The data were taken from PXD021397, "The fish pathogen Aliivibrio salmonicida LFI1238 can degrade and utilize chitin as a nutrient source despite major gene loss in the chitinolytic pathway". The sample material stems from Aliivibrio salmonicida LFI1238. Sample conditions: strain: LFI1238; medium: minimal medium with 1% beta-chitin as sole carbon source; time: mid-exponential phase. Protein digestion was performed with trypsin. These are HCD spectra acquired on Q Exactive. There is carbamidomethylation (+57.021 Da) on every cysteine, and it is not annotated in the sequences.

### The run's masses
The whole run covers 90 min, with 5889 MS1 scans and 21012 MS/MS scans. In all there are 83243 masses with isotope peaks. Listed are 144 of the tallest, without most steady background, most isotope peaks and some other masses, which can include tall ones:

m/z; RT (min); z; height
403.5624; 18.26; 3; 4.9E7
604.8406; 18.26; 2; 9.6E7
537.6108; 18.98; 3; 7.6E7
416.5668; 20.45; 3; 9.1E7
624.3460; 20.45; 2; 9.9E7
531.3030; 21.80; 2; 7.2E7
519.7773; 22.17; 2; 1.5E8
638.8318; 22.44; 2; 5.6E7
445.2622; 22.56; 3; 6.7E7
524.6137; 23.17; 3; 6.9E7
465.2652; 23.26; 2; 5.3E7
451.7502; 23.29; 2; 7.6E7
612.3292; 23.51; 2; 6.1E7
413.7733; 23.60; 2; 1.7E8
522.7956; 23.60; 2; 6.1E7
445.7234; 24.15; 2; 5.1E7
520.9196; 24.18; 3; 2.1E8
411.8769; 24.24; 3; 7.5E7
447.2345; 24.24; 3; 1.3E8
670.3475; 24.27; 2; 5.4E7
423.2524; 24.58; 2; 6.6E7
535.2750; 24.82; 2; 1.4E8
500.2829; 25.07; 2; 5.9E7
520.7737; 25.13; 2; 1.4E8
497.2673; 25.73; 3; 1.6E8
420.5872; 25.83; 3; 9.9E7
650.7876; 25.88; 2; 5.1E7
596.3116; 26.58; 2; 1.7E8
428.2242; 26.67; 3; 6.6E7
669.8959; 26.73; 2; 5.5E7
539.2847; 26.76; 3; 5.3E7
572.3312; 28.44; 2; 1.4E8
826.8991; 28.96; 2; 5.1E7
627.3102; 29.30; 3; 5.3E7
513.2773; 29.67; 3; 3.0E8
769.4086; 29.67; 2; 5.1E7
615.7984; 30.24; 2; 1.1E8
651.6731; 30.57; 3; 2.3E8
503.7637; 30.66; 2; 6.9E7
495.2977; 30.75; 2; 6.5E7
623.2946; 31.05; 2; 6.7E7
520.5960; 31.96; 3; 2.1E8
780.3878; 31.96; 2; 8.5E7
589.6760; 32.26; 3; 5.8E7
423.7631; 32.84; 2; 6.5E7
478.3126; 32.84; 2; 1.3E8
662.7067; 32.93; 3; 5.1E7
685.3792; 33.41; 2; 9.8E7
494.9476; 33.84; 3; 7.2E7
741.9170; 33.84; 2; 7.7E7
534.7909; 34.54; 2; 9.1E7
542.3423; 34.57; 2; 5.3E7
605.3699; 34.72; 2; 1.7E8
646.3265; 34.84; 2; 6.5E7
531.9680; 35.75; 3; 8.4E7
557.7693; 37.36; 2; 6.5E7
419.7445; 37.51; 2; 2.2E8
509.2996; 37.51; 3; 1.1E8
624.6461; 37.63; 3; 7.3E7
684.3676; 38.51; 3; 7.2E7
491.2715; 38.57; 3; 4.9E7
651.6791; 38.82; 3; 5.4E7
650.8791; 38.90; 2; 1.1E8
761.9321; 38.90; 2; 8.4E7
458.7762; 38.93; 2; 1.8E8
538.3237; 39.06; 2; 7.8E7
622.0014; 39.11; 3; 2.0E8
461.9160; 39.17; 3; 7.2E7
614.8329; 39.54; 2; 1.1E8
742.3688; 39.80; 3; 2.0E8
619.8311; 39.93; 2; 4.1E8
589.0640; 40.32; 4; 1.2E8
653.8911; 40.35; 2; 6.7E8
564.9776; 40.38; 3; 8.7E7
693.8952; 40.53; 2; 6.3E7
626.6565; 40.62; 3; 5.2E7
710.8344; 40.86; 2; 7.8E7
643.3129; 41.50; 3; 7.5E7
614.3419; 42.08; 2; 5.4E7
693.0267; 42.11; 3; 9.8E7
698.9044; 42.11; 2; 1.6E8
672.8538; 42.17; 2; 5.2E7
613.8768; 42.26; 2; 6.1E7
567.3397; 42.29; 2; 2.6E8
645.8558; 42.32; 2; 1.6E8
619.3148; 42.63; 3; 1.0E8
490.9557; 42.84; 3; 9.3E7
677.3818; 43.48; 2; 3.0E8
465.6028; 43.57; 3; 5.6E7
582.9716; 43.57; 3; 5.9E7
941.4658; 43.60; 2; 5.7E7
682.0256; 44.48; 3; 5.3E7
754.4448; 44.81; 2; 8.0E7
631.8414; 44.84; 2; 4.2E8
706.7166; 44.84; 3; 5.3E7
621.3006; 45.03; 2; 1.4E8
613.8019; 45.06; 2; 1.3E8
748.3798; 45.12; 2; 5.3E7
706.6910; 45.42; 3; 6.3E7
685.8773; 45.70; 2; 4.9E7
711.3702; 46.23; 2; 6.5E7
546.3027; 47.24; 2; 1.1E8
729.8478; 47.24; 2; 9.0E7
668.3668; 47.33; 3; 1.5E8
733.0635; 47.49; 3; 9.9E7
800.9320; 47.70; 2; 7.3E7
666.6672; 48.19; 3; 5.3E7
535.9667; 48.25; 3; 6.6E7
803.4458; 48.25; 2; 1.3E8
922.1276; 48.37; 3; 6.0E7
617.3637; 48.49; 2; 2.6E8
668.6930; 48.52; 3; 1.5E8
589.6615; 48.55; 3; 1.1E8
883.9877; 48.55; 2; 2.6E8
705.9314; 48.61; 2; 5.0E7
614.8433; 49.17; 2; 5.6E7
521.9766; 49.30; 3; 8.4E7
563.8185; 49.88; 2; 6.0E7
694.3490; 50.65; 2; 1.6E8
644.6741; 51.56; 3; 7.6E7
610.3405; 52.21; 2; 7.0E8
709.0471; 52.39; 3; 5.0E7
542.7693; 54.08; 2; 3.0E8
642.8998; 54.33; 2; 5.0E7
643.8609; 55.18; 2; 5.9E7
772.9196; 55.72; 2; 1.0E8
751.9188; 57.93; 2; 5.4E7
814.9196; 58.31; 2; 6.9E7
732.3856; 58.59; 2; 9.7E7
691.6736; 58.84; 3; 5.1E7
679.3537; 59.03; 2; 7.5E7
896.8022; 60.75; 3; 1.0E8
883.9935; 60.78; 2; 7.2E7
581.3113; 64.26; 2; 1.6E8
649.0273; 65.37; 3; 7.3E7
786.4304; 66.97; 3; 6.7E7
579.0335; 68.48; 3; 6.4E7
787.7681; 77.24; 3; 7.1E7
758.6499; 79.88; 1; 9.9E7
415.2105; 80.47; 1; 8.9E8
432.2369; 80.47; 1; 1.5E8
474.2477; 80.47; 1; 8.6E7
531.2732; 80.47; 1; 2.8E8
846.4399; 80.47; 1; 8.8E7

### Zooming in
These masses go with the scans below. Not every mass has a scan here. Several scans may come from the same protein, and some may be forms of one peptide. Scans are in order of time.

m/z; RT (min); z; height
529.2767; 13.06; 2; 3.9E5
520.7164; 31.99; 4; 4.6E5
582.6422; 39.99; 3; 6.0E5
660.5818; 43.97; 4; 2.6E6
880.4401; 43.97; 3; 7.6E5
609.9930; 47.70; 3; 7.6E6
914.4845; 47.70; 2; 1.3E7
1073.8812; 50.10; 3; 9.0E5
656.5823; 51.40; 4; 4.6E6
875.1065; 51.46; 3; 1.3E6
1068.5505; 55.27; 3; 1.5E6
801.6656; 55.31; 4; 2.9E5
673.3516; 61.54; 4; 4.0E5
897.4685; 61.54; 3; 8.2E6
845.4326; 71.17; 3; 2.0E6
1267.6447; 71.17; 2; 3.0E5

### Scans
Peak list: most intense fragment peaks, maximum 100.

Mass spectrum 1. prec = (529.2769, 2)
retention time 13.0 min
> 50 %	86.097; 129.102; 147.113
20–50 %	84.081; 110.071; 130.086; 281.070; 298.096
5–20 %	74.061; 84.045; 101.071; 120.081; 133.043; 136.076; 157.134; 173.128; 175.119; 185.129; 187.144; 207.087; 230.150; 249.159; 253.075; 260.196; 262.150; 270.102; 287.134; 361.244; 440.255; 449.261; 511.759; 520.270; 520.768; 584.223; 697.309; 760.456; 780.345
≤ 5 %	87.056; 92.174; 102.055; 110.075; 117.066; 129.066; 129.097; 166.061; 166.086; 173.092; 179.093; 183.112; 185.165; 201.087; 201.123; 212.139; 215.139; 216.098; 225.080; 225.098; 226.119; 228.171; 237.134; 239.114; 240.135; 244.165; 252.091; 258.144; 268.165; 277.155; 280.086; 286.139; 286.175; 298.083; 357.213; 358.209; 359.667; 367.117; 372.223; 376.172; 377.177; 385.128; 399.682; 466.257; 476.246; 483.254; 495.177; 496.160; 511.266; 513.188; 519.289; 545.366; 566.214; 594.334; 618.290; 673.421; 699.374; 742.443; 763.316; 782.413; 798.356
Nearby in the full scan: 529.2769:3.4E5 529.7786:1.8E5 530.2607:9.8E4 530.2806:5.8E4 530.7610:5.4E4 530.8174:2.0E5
Identified fragments:
- 147.113: y1
- 260.196: y2
- 361.244: y3
- 545.366: y5
- 673.421: y6
- 760.456: y7
- 449.261: y8++
- 298.096: b2
- 385.128: b3
- 513.188: b4
- 584.223: b5
- 697.309: b6
- 798.356: b7
- 399.682: b7++
- 129.102: y1-H2O
- 130.086: y1-NH3
- 742.443: y7-H2O
- 440.255: y8-H2O++
- 280.086: b2-H2O
- 367.117: b3-H2O
- 495.177: b4-H2O
- 496.160: b4-NH3
- 566.214: b5-H2O
- 780.345: b7-H2O
- 133.043: a1
- 270.102: a2
- 520.270: precursor-H2O++
- 520.768: precursor-NH3++
- 157.134: internal-AL-CO
- 185.129: internal-AL
- 187.144: internal-LT-CO
- 207.087: internal-HS-H2O
- 215.139: internal-LT
- 216.098: internal-SQ
- 225.098: internal-HS
- 268.165: internal-ALT-H2O
- 286.175: internal-ALT
- 287.134: internal-SQA
- 74.061: imm(T)
- 84.045: imm(Q-NH3)
- 84.081: imm(K-NH3)
- 86.097: imm(L/I)
- 101.071: imm(Q)
- 110.071: imm(H)
Candidate: CHSQALTIK
Confidence: 99%

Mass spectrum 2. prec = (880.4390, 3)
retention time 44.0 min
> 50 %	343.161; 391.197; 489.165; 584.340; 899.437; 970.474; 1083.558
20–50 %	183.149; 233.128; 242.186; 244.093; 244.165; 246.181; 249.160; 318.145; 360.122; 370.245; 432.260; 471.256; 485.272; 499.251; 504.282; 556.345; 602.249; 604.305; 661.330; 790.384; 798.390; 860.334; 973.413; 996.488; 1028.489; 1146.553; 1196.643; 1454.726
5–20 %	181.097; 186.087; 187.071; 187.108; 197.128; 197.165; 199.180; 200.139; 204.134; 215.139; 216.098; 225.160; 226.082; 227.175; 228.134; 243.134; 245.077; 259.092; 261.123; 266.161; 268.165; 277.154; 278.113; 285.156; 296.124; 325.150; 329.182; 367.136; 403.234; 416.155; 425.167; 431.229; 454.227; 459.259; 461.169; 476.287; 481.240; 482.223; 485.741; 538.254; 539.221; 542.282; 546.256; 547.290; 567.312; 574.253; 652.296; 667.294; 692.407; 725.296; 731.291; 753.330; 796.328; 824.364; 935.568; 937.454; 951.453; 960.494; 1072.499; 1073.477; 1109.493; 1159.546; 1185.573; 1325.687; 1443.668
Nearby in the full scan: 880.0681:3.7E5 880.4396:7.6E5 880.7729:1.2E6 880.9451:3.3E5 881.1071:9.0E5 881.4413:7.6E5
Identified fragments:
- 246.181: y2
- 432.260: y3
- 547.290: y4
- 661.330: y5
- 798.390: y6
- 899.437: y7
- 970.474: y8
- 485.741: y8++
- 1083.558: y9
- 542.282: y9++
- 1196.643: y10
- 1325.687: y11
- 1454.726: y12
- 1028.489: y17++
- 242.186: b2
- 370.245: b3
- 485.272: b4
- 584.340: b5
- 1072.499: b9
- 1185.573: b10
- 1443.668: b12
- 996.488: y17-CH4SO++
- 225.160: b2-NH3
- 567.312: b5-NH3
- 556.345: a5
- 343.161: internal-QDV
- 360.122: internal-PM(ox)D
- 367.136: internal-HND
- 416.155: internal-NDW
- 471.256: internal-KQDV
- 489.165: internal-PM(ox)DE
- 602.249: internal-PM(ox)DEI
- 731.291: internal-PM(ox)DEIE
Candidate: LKQDVPM(ox)DEIEEIIATHNDWVK
Confidence: 99%

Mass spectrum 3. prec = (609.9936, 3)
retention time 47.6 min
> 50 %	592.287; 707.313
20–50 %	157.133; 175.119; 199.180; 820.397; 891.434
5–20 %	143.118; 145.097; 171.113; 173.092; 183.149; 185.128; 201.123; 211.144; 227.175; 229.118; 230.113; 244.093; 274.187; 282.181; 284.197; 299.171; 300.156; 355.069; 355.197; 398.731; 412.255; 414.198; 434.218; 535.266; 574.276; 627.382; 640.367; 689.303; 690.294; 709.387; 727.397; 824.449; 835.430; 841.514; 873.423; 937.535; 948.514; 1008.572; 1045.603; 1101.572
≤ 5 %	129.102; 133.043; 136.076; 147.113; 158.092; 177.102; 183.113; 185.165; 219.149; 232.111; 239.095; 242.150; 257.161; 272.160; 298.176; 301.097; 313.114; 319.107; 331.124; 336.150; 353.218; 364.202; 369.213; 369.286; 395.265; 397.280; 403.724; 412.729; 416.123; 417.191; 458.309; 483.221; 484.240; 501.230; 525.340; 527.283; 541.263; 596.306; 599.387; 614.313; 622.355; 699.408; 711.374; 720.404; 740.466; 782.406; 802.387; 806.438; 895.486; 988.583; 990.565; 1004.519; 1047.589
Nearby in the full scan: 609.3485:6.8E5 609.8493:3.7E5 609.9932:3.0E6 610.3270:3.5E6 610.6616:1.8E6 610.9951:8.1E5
Identified fragments:
- 175.119: y1
- 274.187: y2
- 434.218: y3
- 535.266: y4
- 592.287: y5
- 707.313: y6
- 820.397: y7
- 891.434: y8
- 1004.519: y9
- 1101.572: y10
- 227.175: b2
- 284.197: b3
- 397.280: b4
- 525.340: b5
- 640.367: b6
- 727.397: b7
- 824.449: b8
- 937.535: b9
- 1008.572: b10
- 158.092: y1-NH3
- 257.161: y2-NH3
- 417.191: y3-NH3
- 574.276: y5-H2O
- 689.303: y6-H2O
- 802.387: y7-H2O
- 873.423: y8-H2O
- 622.355: b6-H2O
- 709.387: b7-H2O
- 806.438: b8-H2O
- 990.565: b10-H2O
- 199.180: a2
- 369.286: a4
- 699.408: a7
- 143.118: internal-LG-CO
- 157.133: internal-IA-CO
- 171.113: internal-LG
- 183.149: internal-PI-CO
- 185.128: internal-IA
- 201.123: internal-ID-CO
- 211.144: internal-PI
- 229.118: internal-ID
- 242.150: internal-LQ
- 244.093: internal-QD
- 282.181: internal-PIA
- 298.176: internal-SPI
- 299.171: internal-GLQ
- 300.156: internal-AID
- 301.097: internal-GTC-H2O
- 313.114: internal-QDS-H2O
- 319.107: internal-GTC
- 331.124: internal-QDS
- 369.213: internal-SPIA
- 395.265: internal-PIAI
- 412.255: internal-LGLQ
- 414.198: internal-GLQD
- 133.043: imm(C(cam))
Candidate: ILGLQDSPIAIDGTCVR
Confidence: 99%
Likely interfering peptide: TAVIDFDIGLR, 2+, precursor 610.34. Ions: b2 173.092, b3 272.160, y4 458.309, y6 720.404, y7 835.430, y8 948.514, y9 1047.589

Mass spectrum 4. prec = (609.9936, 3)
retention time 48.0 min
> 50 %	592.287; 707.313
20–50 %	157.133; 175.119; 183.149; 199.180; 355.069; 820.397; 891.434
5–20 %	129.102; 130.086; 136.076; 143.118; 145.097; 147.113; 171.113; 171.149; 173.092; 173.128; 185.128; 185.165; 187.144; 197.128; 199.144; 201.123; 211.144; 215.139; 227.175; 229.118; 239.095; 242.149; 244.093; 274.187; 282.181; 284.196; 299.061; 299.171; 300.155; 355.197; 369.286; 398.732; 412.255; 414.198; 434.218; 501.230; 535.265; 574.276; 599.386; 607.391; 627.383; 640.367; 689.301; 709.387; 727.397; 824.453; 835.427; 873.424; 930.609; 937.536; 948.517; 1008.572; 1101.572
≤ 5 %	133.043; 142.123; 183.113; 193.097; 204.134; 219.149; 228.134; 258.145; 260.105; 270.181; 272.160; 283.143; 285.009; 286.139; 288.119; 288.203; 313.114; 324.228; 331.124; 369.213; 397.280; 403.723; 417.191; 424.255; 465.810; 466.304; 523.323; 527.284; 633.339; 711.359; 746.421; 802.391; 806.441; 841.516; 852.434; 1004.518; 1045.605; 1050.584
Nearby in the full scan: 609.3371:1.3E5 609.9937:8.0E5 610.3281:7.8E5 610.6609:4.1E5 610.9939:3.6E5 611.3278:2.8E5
Same precursor as scan 3 and at about the same time. The peaks in common include that scan's y3, y4, y5, y6, y7, y8, y9 and y10.
Identified fragments:
- 175.119: y1
- 274.187: y2
- 434.218: y3
- 535.265: y4
- 592.287: y5
- 707.313: y6
- 820.397: y7
- 891.434: y8
- 1004.518: y9
- 1101.572: y10
- 227.175: b2
- 284.196: b3
- 397.280: b4
- 640.367: b6
- 727.397: b7
- 824.453: b8
- 937.536: b9
- 1008.572: b10
- 417.191: y3-NH3
- 574.276: y5-H2O
- 689.301: y6-H2O
- 802.391: y7-H2O
- 873.424: y8-H2O
- 709.387: b7-H2O
- 806.441: b8-H2O
- 199.180: a2
- 369.286: a4
- 143.118: internal-LG-CO
- 157.133: internal-IA-CO
- 171.113: internal-LG
- 183.149: internal-PI-CO
- 185.128: internal-IA
- 201.123: internal-ID-CO
- 211.144: internal-PI
- 229.118: internal-ID
- 242.149: internal-LQ
- 244.093: internal-QD
- 260.105: internal-CV
- 282.181: internal-PIA
- 286.139: internal-IDG
- 299.171: internal-GLQ
- 300.155: internal-AID
- 313.114: internal-QDS-H2O
- 331.124: internal-QDS
- 369.213: internal-SPIA
- 412.255: internal-LGLQ
- 414.198: internal-GLQD
- 133.043: imm(C(cam))
Candidate: ILGLQDSPIAIDGTCVR
Confidence: 99%

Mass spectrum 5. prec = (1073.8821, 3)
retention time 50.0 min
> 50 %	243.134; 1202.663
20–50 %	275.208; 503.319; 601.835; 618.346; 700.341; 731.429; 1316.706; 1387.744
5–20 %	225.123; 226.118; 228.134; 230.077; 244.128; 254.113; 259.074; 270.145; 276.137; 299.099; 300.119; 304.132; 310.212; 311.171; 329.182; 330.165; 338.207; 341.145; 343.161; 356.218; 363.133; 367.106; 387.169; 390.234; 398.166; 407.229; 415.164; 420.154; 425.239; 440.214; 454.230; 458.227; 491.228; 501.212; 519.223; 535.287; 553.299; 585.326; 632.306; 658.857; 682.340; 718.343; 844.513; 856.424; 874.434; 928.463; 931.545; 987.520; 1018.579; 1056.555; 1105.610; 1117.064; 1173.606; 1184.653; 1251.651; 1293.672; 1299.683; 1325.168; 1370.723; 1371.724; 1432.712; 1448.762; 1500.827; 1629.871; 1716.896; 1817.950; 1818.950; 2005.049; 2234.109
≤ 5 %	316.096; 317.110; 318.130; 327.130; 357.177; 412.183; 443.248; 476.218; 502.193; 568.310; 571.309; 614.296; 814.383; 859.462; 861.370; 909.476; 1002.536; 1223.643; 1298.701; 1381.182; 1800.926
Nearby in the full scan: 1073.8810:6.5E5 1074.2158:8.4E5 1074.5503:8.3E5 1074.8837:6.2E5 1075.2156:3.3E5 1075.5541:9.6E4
Identified fragments:
- 275.208: y2
- 390.234: y3
- 503.319: y4
- 618.346: y5
- 731.429: y6
- 844.513: y7
- 931.545: y8
- 1018.579: y9
- 1105.610: y10
- 1202.663: y11
- 601.835: y11++
- 1316.706: y12
- 658.857: y12++
- 1387.744: y13
- 1500.827: y14
- 1629.871: y15
- 1716.896: y16
- 1817.950: y17
- 909.476: y17++
- 1002.536: y19++
- 1117.064: y21++
- 1173.606: y22++
- 1251.651: y24++
- 1325.168: y25++
- 1432.712: y27++
- 243.134: b2
- 356.218: b3
- 443.248: b4
- 571.309: b5
- 718.343: b6
- 874.434: b8
- 987.520: b9
- 1184.653: y11-H2O
- 1298.701: y12-H2O
- 1299.683: y12-NH3
- 1370.723: y13-NH3
- 1800.926: y17-NH3
- 225.123: b2-H2O
- 338.207: b3-H2O
- 425.239: b4-H2O
- 856.424: b8-H2O
- 228.134: internal-IN
- 230.077: internal-ND
- 244.128: internal-DK
- 299.099: internal-NDS-H2O
- 300.119: internal-TSE-H2O
- 304.132: internal-M(ox)GV
- 311.171: internal-ISQ-H2O
- 317.110: internal-NDS
- 318.130: internal-TSE
- 329.182: internal-ISQ
- 330.165: internal-SEL
- 343.161: internal-IND
- 363.133: internal-SQM(ox)
- 420.154: internal-SQM(ox)G
- 476.218: internal-ISQM(ox)
- 585.326: internal-PSSSIL
- 1371.724: y13-NH3 M+1
- 1818.950: y17 M+1
Candidate: ELISQM(ox)GVINDSVTSELANPSSSILDIDKK
Confidence: 99%

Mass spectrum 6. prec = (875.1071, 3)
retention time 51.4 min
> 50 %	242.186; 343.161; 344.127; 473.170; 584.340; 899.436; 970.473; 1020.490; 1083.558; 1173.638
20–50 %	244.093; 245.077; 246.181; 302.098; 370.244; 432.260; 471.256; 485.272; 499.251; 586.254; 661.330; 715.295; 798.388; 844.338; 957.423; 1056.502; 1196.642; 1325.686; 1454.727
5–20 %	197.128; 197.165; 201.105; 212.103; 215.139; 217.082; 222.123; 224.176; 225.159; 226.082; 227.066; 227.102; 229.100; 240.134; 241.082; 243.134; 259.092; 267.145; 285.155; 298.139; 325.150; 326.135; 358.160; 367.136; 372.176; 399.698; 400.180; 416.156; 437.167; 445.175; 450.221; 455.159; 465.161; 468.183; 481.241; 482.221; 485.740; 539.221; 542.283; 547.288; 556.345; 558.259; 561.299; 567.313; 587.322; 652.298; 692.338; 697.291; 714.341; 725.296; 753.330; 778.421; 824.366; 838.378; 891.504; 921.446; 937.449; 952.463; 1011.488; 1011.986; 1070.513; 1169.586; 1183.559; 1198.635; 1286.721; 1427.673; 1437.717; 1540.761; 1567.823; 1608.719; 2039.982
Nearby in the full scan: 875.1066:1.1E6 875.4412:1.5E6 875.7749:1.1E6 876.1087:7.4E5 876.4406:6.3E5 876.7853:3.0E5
Relative to scan 2, this peptide measures about 16.00 Da lighter. The peaks in common include that scan's y7, y8, y8++, y9, y9++, y10, y11 and y12. Shifted by that mass, divided by the ion's charge: that scan's b9 to 1056.502, b10 to 1169.586, b12 to 1427.673, y17++ to 1020.490.
Identified fragments:
- 246.181: y2
- 432.260: y3
- 547.288: y4
- 661.330: y5
- 798.388: y6
- 399.698: y6++
- 899.436: y7
- 450.221: y7++
- 970.473: y8
- 485.740: y8++
- 1083.558: y9
- 542.283: y9++
- 1196.642: y10
- 1325.686: y11
- 1454.727: y12
- 1567.823: y13
- 2039.982: y17
- 1020.490: y17++
- 242.186: b2
- 370.244: b3
- 485.272: b4
- 584.340: b5
- 1056.502: b9
- 1169.586: b10
- 1427.673: b12
- 714.341: b12++
- 1540.761: b13
- 952.463: y8-H2O
- 1011.488: y17-H2O++
- 1011.986: y17-NH3++
- 224.176: b2-H2O
- 225.159: b2-NH3
- 567.313: b5-NH3
- 556.345: a5
- 197.128: internal-VP
- 201.105: internal-PM-CO
- 215.139: internal-EI-CO
- 217.082: internal-DE-CO
- 227.066: internal-DE-H2O
- 229.100: internal-PM
- 241.082: internal-EE-H2O
- 243.134: internal-EI
- 244.093: internal-QD
- 245.077: internal-DE
- 259.092: internal-EE
- 343.161: internal-QDV
- 344.127: internal-PMD
- 358.160: internal-DEI
- 367.136: internal-HND
- 372.176: internal-EIE
- 416.156: internal-NDW
- 468.183: internal-THND
- 471.256: internal-KQDV
- 473.170: internal-PMDE
- 586.254: internal-PMDEI
- 715.295: internal-PMDEIE
Candidate: LKQDVPMDEIEEIIATHNDWVK
Confidence: 99%

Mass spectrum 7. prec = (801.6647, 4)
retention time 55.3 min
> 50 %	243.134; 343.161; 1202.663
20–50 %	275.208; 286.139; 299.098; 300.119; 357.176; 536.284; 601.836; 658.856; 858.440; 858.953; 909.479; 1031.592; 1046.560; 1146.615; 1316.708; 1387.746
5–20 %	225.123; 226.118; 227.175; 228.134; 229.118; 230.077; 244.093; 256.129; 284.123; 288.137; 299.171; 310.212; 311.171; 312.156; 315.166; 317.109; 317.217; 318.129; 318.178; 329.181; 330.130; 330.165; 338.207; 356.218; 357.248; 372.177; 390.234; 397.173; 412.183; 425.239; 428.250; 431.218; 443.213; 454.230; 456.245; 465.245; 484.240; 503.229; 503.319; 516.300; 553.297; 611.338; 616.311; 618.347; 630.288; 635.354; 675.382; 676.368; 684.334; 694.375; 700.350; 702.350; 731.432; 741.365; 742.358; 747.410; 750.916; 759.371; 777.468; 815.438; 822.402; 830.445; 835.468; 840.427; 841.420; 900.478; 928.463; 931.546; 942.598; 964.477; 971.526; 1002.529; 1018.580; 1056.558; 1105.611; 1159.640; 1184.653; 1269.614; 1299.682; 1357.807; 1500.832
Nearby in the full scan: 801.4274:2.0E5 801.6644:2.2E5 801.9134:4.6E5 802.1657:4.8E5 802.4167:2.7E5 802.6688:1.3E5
Against scan 5, this peptide measures about 15.99 Da lighter. The peaks in common include that scan's y11, y11++, y12, y12++, y13, y14, y17++ and y19++. Shifted by that mass: scan 5's b6 to 702.350, b8 to 858.440, b9 to 971.526.
Identified fragments:
- 275.208: y2
- 390.234: y3
- 503.319: y4
- 618.347: y5
- 731.432: y6
- 931.546: y8
- 1018.580: y9
- 1105.611: y10
- 1202.663: y11
- 601.836: y11++
- 1316.708: y12
- 658.856: y12++
- 1387.746: y13
- 694.375: y13++
- 1500.832: y14
- 750.916: y14++
- 815.438: y15++
- 858.953: y16++
- 909.479: y17++
- 1002.529: y19++
- 243.134: b2
- 356.218: b3
- 702.350: b6
- 759.371: b7
- 858.440: b8
- 971.526: b9
- 1184.653: y11-H2O
- 1299.682: y12-NH3
- 900.478: y17-H2O++
- 225.123: b2-H2O
- 338.207: b3-H2O
- 425.239: b4-H2O
- 553.297: b5-H2O
- 684.334: b6-H2O
- 741.365: b7-H2O
- 840.427: b8-H2O
- 841.420: b8-NH3
- 1269.614: b12-H2O
- 830.445: a8
- 227.175: internal-LI
- 228.134: internal-IN
- 229.118: internal-LD
- 230.077: internal-ND
- 288.137: internal-MGV
- 299.098: internal-NDS-H2O
- 299.171: internal-LAN
- 300.119: internal-TSE-H2O
- 311.171: internal-ISQ-H2O
- 312.156: internal-SEL-H2O
- 317.109: internal-NDS
- 318.129: internal-TSE
- 329.181: internal-ISQ
- 330.165: internal-SEL
- 343.161: internal-IND
Candidate: ELISQMGVINDSVTSELANPSSSILDIDKK
Confidence: 99%

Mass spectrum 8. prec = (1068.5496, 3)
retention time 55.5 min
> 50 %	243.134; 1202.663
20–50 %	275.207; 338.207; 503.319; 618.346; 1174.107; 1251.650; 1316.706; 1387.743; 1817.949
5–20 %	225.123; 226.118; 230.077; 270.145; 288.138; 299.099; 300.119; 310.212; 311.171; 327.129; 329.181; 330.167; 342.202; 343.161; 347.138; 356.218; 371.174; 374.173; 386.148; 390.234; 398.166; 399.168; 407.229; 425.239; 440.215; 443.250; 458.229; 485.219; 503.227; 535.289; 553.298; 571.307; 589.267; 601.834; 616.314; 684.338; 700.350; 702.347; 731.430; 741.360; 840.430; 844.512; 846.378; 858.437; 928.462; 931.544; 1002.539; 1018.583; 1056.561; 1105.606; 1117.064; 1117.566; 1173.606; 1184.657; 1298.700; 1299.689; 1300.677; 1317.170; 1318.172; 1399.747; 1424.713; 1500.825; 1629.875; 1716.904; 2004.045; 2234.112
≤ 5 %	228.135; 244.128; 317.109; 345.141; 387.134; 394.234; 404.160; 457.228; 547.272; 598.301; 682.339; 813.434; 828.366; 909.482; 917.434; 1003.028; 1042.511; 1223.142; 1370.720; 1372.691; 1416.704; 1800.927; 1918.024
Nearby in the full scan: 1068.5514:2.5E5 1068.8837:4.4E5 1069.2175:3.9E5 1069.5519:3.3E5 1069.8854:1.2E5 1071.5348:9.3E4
Same neutral mass as scan 7, in a different charge state and at about the same time. Shared peaks include that scan's y9, y10, y11, y11++, y12, y13, y14 and y17++.
Identified fragments:
- 275.207: y2
- 390.234: y3
- 503.319: y4
- 618.346: y5
- 731.430: y6
- 844.512: y7
- 931.544: y8
- 1018.583: y9
- 1105.606: y10
- 1202.663: y11
- 601.834: y11++
- 1316.706: y12
- 1387.743: y13
- 1500.825: y14
- 1629.875: y15
- 1716.904: y16
- 1817.949: y17
- 909.482: y17++
- 2004.045: y19
- 1117.064: y21++
- 1173.606: y22++
- 1223.142: y23++
- 1251.650: y24++
- 1317.170: y25++
- 1424.713: y27++
- 243.134: b2
- 356.218: b3
- 443.250: b4
- 571.307: b5
- 702.347: b6
- 858.437: b8
- 1184.657: y11-H2O
- 1298.700: y12-H2O
- 1299.689: y12-NH3
- 1370.720: y13-NH3
- 1800.927: y17-NH3
- 1372.691: y26-NH3++
- 225.123: b2-H2O
- 338.207: b3-H2O
- 425.239: b4-H2O
- 684.338: b6-H2O
- 741.360: b7-H2O
- 840.430: b8-H2O
- 228.135: internal-IN
- 230.077: internal-ND
- 244.128: internal-DK
- 288.138: internal-MGV
- 299.099: internal-NDS-H2O
- 311.171: internal-ISQ-H2O
- 317.109: internal-NDS
- 329.181: internal-ISQ
- 330.167: internal-SEL
- 342.202: internal-ILD
- 343.161: internal-IND
- 347.138: internal-SQM
- 404.160: internal-SQMG
- 457.228: internal-LDID
- 1117.566: y21++ M+1
- 1174.107: y22++ M+1
Candidate: ELISQMGVINDSVTSELANPSSSILDIDKK
Confidence: 99%

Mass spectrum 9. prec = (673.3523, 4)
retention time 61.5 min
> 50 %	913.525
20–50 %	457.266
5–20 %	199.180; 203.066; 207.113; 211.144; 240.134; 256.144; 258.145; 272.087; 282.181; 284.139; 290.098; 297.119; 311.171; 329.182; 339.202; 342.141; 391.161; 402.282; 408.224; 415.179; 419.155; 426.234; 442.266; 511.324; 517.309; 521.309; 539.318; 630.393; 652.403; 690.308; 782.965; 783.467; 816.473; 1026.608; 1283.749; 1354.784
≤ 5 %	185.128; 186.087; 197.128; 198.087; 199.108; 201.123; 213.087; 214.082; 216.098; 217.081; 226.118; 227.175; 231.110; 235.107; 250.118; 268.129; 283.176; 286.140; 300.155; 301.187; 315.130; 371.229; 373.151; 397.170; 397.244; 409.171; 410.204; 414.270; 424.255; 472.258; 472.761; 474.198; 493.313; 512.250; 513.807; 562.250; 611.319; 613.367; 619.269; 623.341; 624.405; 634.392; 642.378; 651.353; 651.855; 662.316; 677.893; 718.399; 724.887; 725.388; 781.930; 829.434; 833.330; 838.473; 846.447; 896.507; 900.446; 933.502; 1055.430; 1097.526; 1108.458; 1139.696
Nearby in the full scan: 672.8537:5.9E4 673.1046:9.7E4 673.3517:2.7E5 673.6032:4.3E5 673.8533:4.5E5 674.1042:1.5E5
Identified fragments:
- 402.282: y3
- 517.309: y4
- 630.393: y5
- 816.473: y6
- 913.525: y7
- 457.266: y7++
- 1026.608: y8
- 513.807: y8++
- 1139.696: y9
- 1283.749: y11
- 642.378: y11++
- 1354.784: y12
- 677.893: y12++
- 782.965: y14++
- 203.066: b2
- 290.098: b3
- 1055.430: b10
- 613.367: y5-NH3
- 896.507: y7-NH3
- 838.473: y16-NH3++
- 272.087: b3-H2O
- 419.155: b4-H2O
- 833.330: b8-H2O
- 1108.458: b11-H2O
- 185.128: internal-LA
- 198.087: internal-AGS-H2O
- 199.108: internal-PT
- 199.180: internal-LI-CO
- 201.123: internal-SL
- 207.113: internal-SF-CO
- 211.144: internal-PL
- 216.098: internal-AGS
- 217.081: internal-SE
- 226.118: internal-GAP
- 227.175: internal-LI
- 235.107: internal-SF
- 240.134: internal-GSL-H2O
- 256.144: internal-PW-CO
- 258.145: internal-GSL
- 268.129: internal-PTS-H2O
- 282.181: internal-APL
- 284.139: internal-PW
- 286.140: internal-PTS
- 329.182: internal-LAGS
- 339.202: internal-GAPL
- 371.229: internal-GSLI
- 415.179: internal-PTSE
- 426.234: internal-PLAGS
- 512.250: internal-PWID
- 539.318: internal-PLAGSL
- 562.250: internal-PTSEF
- 611.319: internal-PWIDV
- 619.269: internal-PTSEFG
- 783.467: y14++ M+1
Candidate: SDSFPTSEFGAPLAGSLIPWIDVKR
Confidence: 99%

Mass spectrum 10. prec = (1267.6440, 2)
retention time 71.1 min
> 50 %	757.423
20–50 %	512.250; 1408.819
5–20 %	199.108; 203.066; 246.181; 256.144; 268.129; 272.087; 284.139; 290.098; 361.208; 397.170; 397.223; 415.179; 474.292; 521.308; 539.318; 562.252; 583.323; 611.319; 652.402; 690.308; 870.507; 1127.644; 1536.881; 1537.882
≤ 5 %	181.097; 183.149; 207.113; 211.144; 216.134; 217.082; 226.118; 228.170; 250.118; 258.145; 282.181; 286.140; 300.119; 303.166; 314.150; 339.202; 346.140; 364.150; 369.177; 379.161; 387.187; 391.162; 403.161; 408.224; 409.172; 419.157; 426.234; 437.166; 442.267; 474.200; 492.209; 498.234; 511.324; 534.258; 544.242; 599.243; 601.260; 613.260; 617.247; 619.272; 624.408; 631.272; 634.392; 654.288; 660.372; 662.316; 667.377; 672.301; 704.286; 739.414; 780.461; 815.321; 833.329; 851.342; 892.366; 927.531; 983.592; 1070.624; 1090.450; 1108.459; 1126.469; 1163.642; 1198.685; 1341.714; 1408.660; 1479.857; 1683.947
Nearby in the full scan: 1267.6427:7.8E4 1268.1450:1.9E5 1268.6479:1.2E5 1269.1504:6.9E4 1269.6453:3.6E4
Compared with scan 9, this peptide measures about 156.11 Da lighter. Recurring here: scan 9's b2 and b3. Moved by the same mass: scan 9's y3 to 246.181 (y2 here), y4 to 361.208 (y3 here), y5 to 474.292 (y4 here), y6 to 660.372 (y5 here), y7 to 757.423 (y6 here).
Identified fragments:
- 246.181: y2
- 361.208: y3
- 474.292: y4
- 660.372: y5
- 757.423: y6
- 870.507: y7
- 983.592: y8
- 1070.624: y9
- 1127.644: y10
- 1198.685: y11
- 1408.819: y13
- 1479.857: y14
- 1536.881: y15
- 1683.947: y16
- 203.066: b2
- 290.098: b3
- 437.166: b4
- 851.342: b8
- 1126.469: b11
- 228.170: y2-H2O
- 739.414: y6-H2O
- 272.087: b3-H2O
- 419.157: b4-H2O
- 704.286: b7-H2O
- 833.329: b8-H2O
- 1108.459: b11-H2O
- 409.172: a4
- 181.097: internal-PT-H2O
- 183.149: internal-PL-CO
- 199.108: internal-PT
- 211.144: internal-PL
- 217.082: internal-SE
- 226.118: internal-GAP
- 256.144: internal-PW-CO
- 258.145: internal-GSL
- 268.129: internal-PTS-H2O
- 282.181: internal-APL
- 284.139: internal-PW
- 286.140: internal-PTS
- 339.202: internal-GAPL
- 346.140: internal-SEF-H2O
- 364.150: internal-SEF
- 397.223: internal-IPW
- 415.179: internal-PTSE
- 426.234: internal-PLAGS
- 512.250: internal-PWID
- 539.318: internal-PLAGSL
- 562.252: internal-PTSEF
- 611.319: internal-PWIDV
- 619.272: internal-PTSEFG
- 1537.882: y15 M+1
Candidate: SDSFPTSEFGAPLAGSLIPWIDVK
Confidence: 99%

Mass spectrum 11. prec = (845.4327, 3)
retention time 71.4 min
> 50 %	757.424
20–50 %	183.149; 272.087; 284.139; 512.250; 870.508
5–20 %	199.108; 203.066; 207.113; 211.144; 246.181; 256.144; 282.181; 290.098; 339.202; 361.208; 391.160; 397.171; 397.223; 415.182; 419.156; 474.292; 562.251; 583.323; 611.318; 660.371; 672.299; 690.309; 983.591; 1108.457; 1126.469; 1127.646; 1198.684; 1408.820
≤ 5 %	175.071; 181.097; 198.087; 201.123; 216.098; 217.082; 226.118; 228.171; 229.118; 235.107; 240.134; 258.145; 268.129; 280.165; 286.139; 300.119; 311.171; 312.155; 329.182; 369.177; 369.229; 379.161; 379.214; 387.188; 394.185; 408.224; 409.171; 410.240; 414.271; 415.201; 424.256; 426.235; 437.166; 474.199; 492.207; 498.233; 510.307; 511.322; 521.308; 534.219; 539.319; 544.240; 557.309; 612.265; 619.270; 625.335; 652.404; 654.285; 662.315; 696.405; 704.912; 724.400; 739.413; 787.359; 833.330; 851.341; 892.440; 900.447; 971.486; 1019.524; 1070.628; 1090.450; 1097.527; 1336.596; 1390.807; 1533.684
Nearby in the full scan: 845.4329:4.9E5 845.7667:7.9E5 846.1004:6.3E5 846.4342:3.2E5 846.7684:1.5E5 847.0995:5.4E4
The same neutral mass as scan 10, in a different charge state and at about the same time. The peaks in common include that scan's y5, y6, y7, y8, y9, y10, y11 and y13.
Identified fragments:
- 246.181: y2
- 361.208: y3
- 474.292: y4
- 660.371: y5
- 757.424: y6
- 379.214: y6++
- 870.508: y7
- 983.591: y8
- 1070.628: y9
- 1127.646: y10
- 1198.684: y11
- 1408.820: y13
- 704.912: y13++
- 203.066: b2
- 290.098: b3
- 437.166: b4
- 534.219: b5
- 851.341: b8
- 1126.469: b11
- 1336.596: b13
- 228.171: y2-H2O
- 739.413: y6-H2O
- 1390.807: y13-H2O
- 696.405: y13-NH3++
- 272.087: b3-H2O
- 419.156: b4-H2O
- 833.330: b8-H2O
- 1108.457: b11-H2O
- 1533.684: b16-H2O
- 175.071: a2
- 409.171: a4
- 181.097: internal-PT-H2O
- 183.149: internal-PL-CO
- 198.087: internal-AGS-H2O
- 199.108: internal-PT
- 201.123: internal-SL
- 207.113: internal-SF-CO
- 211.144: internal-PL
- 216.098: internal-AGS
- 217.082: internal-SE
- 226.118: internal-GAP
- 229.118: internal-ID
- 235.107: internal-SF
- 240.134: internal-GSL-H2O
- 256.144: internal-PW-CO
- 258.145: internal-GSL
- 268.129: internal-PTS-H2O
- 282.181: internal-APL
- 284.139: internal-PW
- 286.139: internal-PTS
- 329.182: internal-LAGS
- 339.202: internal-GAPL
- 397.223: internal-IPW
- 415.182: internal-PTSE
- 426.235: internal-PLAGS
- 510.307: internal-LIPW
- 512.250: internal-PWID
- 539.319: internal-PLAGSL
- 562.251: internal-PTSEF
- 611.318: internal-PWIDV
- 619.270: internal-PTSEFG
Candidate: SDSFPTSEFGAPLAGSLIPWIDVK
Confidence: 99%

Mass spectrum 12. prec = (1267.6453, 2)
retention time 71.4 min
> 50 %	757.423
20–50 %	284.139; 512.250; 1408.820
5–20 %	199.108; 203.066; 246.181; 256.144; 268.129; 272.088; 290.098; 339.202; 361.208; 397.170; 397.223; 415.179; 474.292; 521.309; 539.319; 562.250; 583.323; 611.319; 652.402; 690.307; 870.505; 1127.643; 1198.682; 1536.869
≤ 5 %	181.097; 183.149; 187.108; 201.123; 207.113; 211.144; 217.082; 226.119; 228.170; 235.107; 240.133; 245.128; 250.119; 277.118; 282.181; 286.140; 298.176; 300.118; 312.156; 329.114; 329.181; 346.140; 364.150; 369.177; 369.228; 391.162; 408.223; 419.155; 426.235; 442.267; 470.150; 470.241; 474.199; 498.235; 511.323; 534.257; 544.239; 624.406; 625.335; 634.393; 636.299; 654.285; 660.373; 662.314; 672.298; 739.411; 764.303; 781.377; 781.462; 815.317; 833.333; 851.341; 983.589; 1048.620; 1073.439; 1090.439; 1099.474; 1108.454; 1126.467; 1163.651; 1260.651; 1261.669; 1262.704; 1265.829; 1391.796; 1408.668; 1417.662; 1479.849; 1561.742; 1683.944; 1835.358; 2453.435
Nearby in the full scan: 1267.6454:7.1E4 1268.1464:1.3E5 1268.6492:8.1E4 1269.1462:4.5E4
Same neutral mass as scan 11, at another charge and at about the same time. Recurring here: scan 11's y4, y5, y6, y7, y8, y10, y11 and y13.
Identified fragments:
- 246.181: y2
- 361.208: y3
- 474.292: y4
- 660.373: y5
- 757.423: y6
- 870.505: y7
- 983.589: y8
- 1127.643: y10
- 1198.682: y11
- 1408.820: y13
- 1479.849: y14
- 1536.869: y15
- 1683.944: y16
- 203.066: b2
- 290.098: b3
- 851.341: b8
- 1126.467: b11
- 228.170: y2-H2O
- 739.411: y6-H2O
- 1391.796: y13-NH3
- 272.088: b3-H2O
- 419.155: b4-H2O
- 833.333: b8-H2O
- 1108.454: b11-H2O
- 181.097: internal-PT-H2O
- 183.149: internal-PL-CO
- 199.108: internal-PT
- 201.123: internal-SL
- 207.113: internal-SF-CO
- 211.144: internal-PL
- 217.082: internal-SE
- 226.119: internal-GAP
- 235.107: internal-SF
- 245.128: internal-FP
- 256.144: internal-PW-CO
- 268.129: internal-PTS-H2O
- 277.118: internal-EF
- 282.181: internal-APL
- 284.139: internal-PW
- 286.140: internal-PTS
- 329.181: internal-LAGS
- 339.202: internal-GAPL
- 346.140: internal-SEF-H2O
- 364.150: internal-SEF
- 397.223: internal-IPW
- 415.179: internal-PTSE
- 426.235: internal-PLAGS
- 512.250: internal-PWID
- 539.319: internal-PLAGSL
- 562.250: internal-PTSEF
- 611.319: internal-PWIDV
Candidate: SDSFPTSEFGAPLAGSLIPWIDVK
Confidence: 99%

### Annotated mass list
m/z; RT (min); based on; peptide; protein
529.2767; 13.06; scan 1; CHSQALTIK; asd
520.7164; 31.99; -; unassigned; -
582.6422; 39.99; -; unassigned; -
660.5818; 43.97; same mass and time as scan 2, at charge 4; LKQDVPM(ox)DEIEEIIATHNDWVK; asd
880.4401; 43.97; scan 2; LKQDVPM(ox)DEIEEIIATHNDWVK; asd
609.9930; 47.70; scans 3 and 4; ILGLQDSPIAIDGTCVR; asd
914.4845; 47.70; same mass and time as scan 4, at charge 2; ILGLQDSPIAIDGTCVR; asd
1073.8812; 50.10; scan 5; ELISQM(ox)GVINDSVTSELANPSSSILDIDKK; asd
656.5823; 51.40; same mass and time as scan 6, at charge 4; LKQDVPMDEIEEIIATHNDWVK; asd
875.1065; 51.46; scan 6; LKQDVPMDEIEEIIATHNDWVK; asd
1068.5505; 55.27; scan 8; ELISQMGVINDSVTSELANPSSSILDIDKK; asd
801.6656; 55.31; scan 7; ELISQMGVINDSVTSELANPSSSILDIDKK; asd
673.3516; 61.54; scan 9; SDSFPTSEFGAPLAGSLIPWIDVKR; asd
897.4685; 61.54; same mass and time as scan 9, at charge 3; SDSFPTSEFGAPLAGSLIPWIDVKR; asd
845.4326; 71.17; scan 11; SDSFPTSEFGAPLAGSLIPWIDVK; asd
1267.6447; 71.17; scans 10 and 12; SDSFPTSEFGAPLAGSLIPWIDVK; asd

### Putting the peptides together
- Scans 1, 2, 3, 4, 5, 6, 7, 8, 9, 10, 11 and 12: 6 peptides of Aspartate-semialdehyde dehydrogenase (asd, B6EIH6). These scans cover residues 173-202, 209-233, 251-267 and 273-303 of its 371 residues.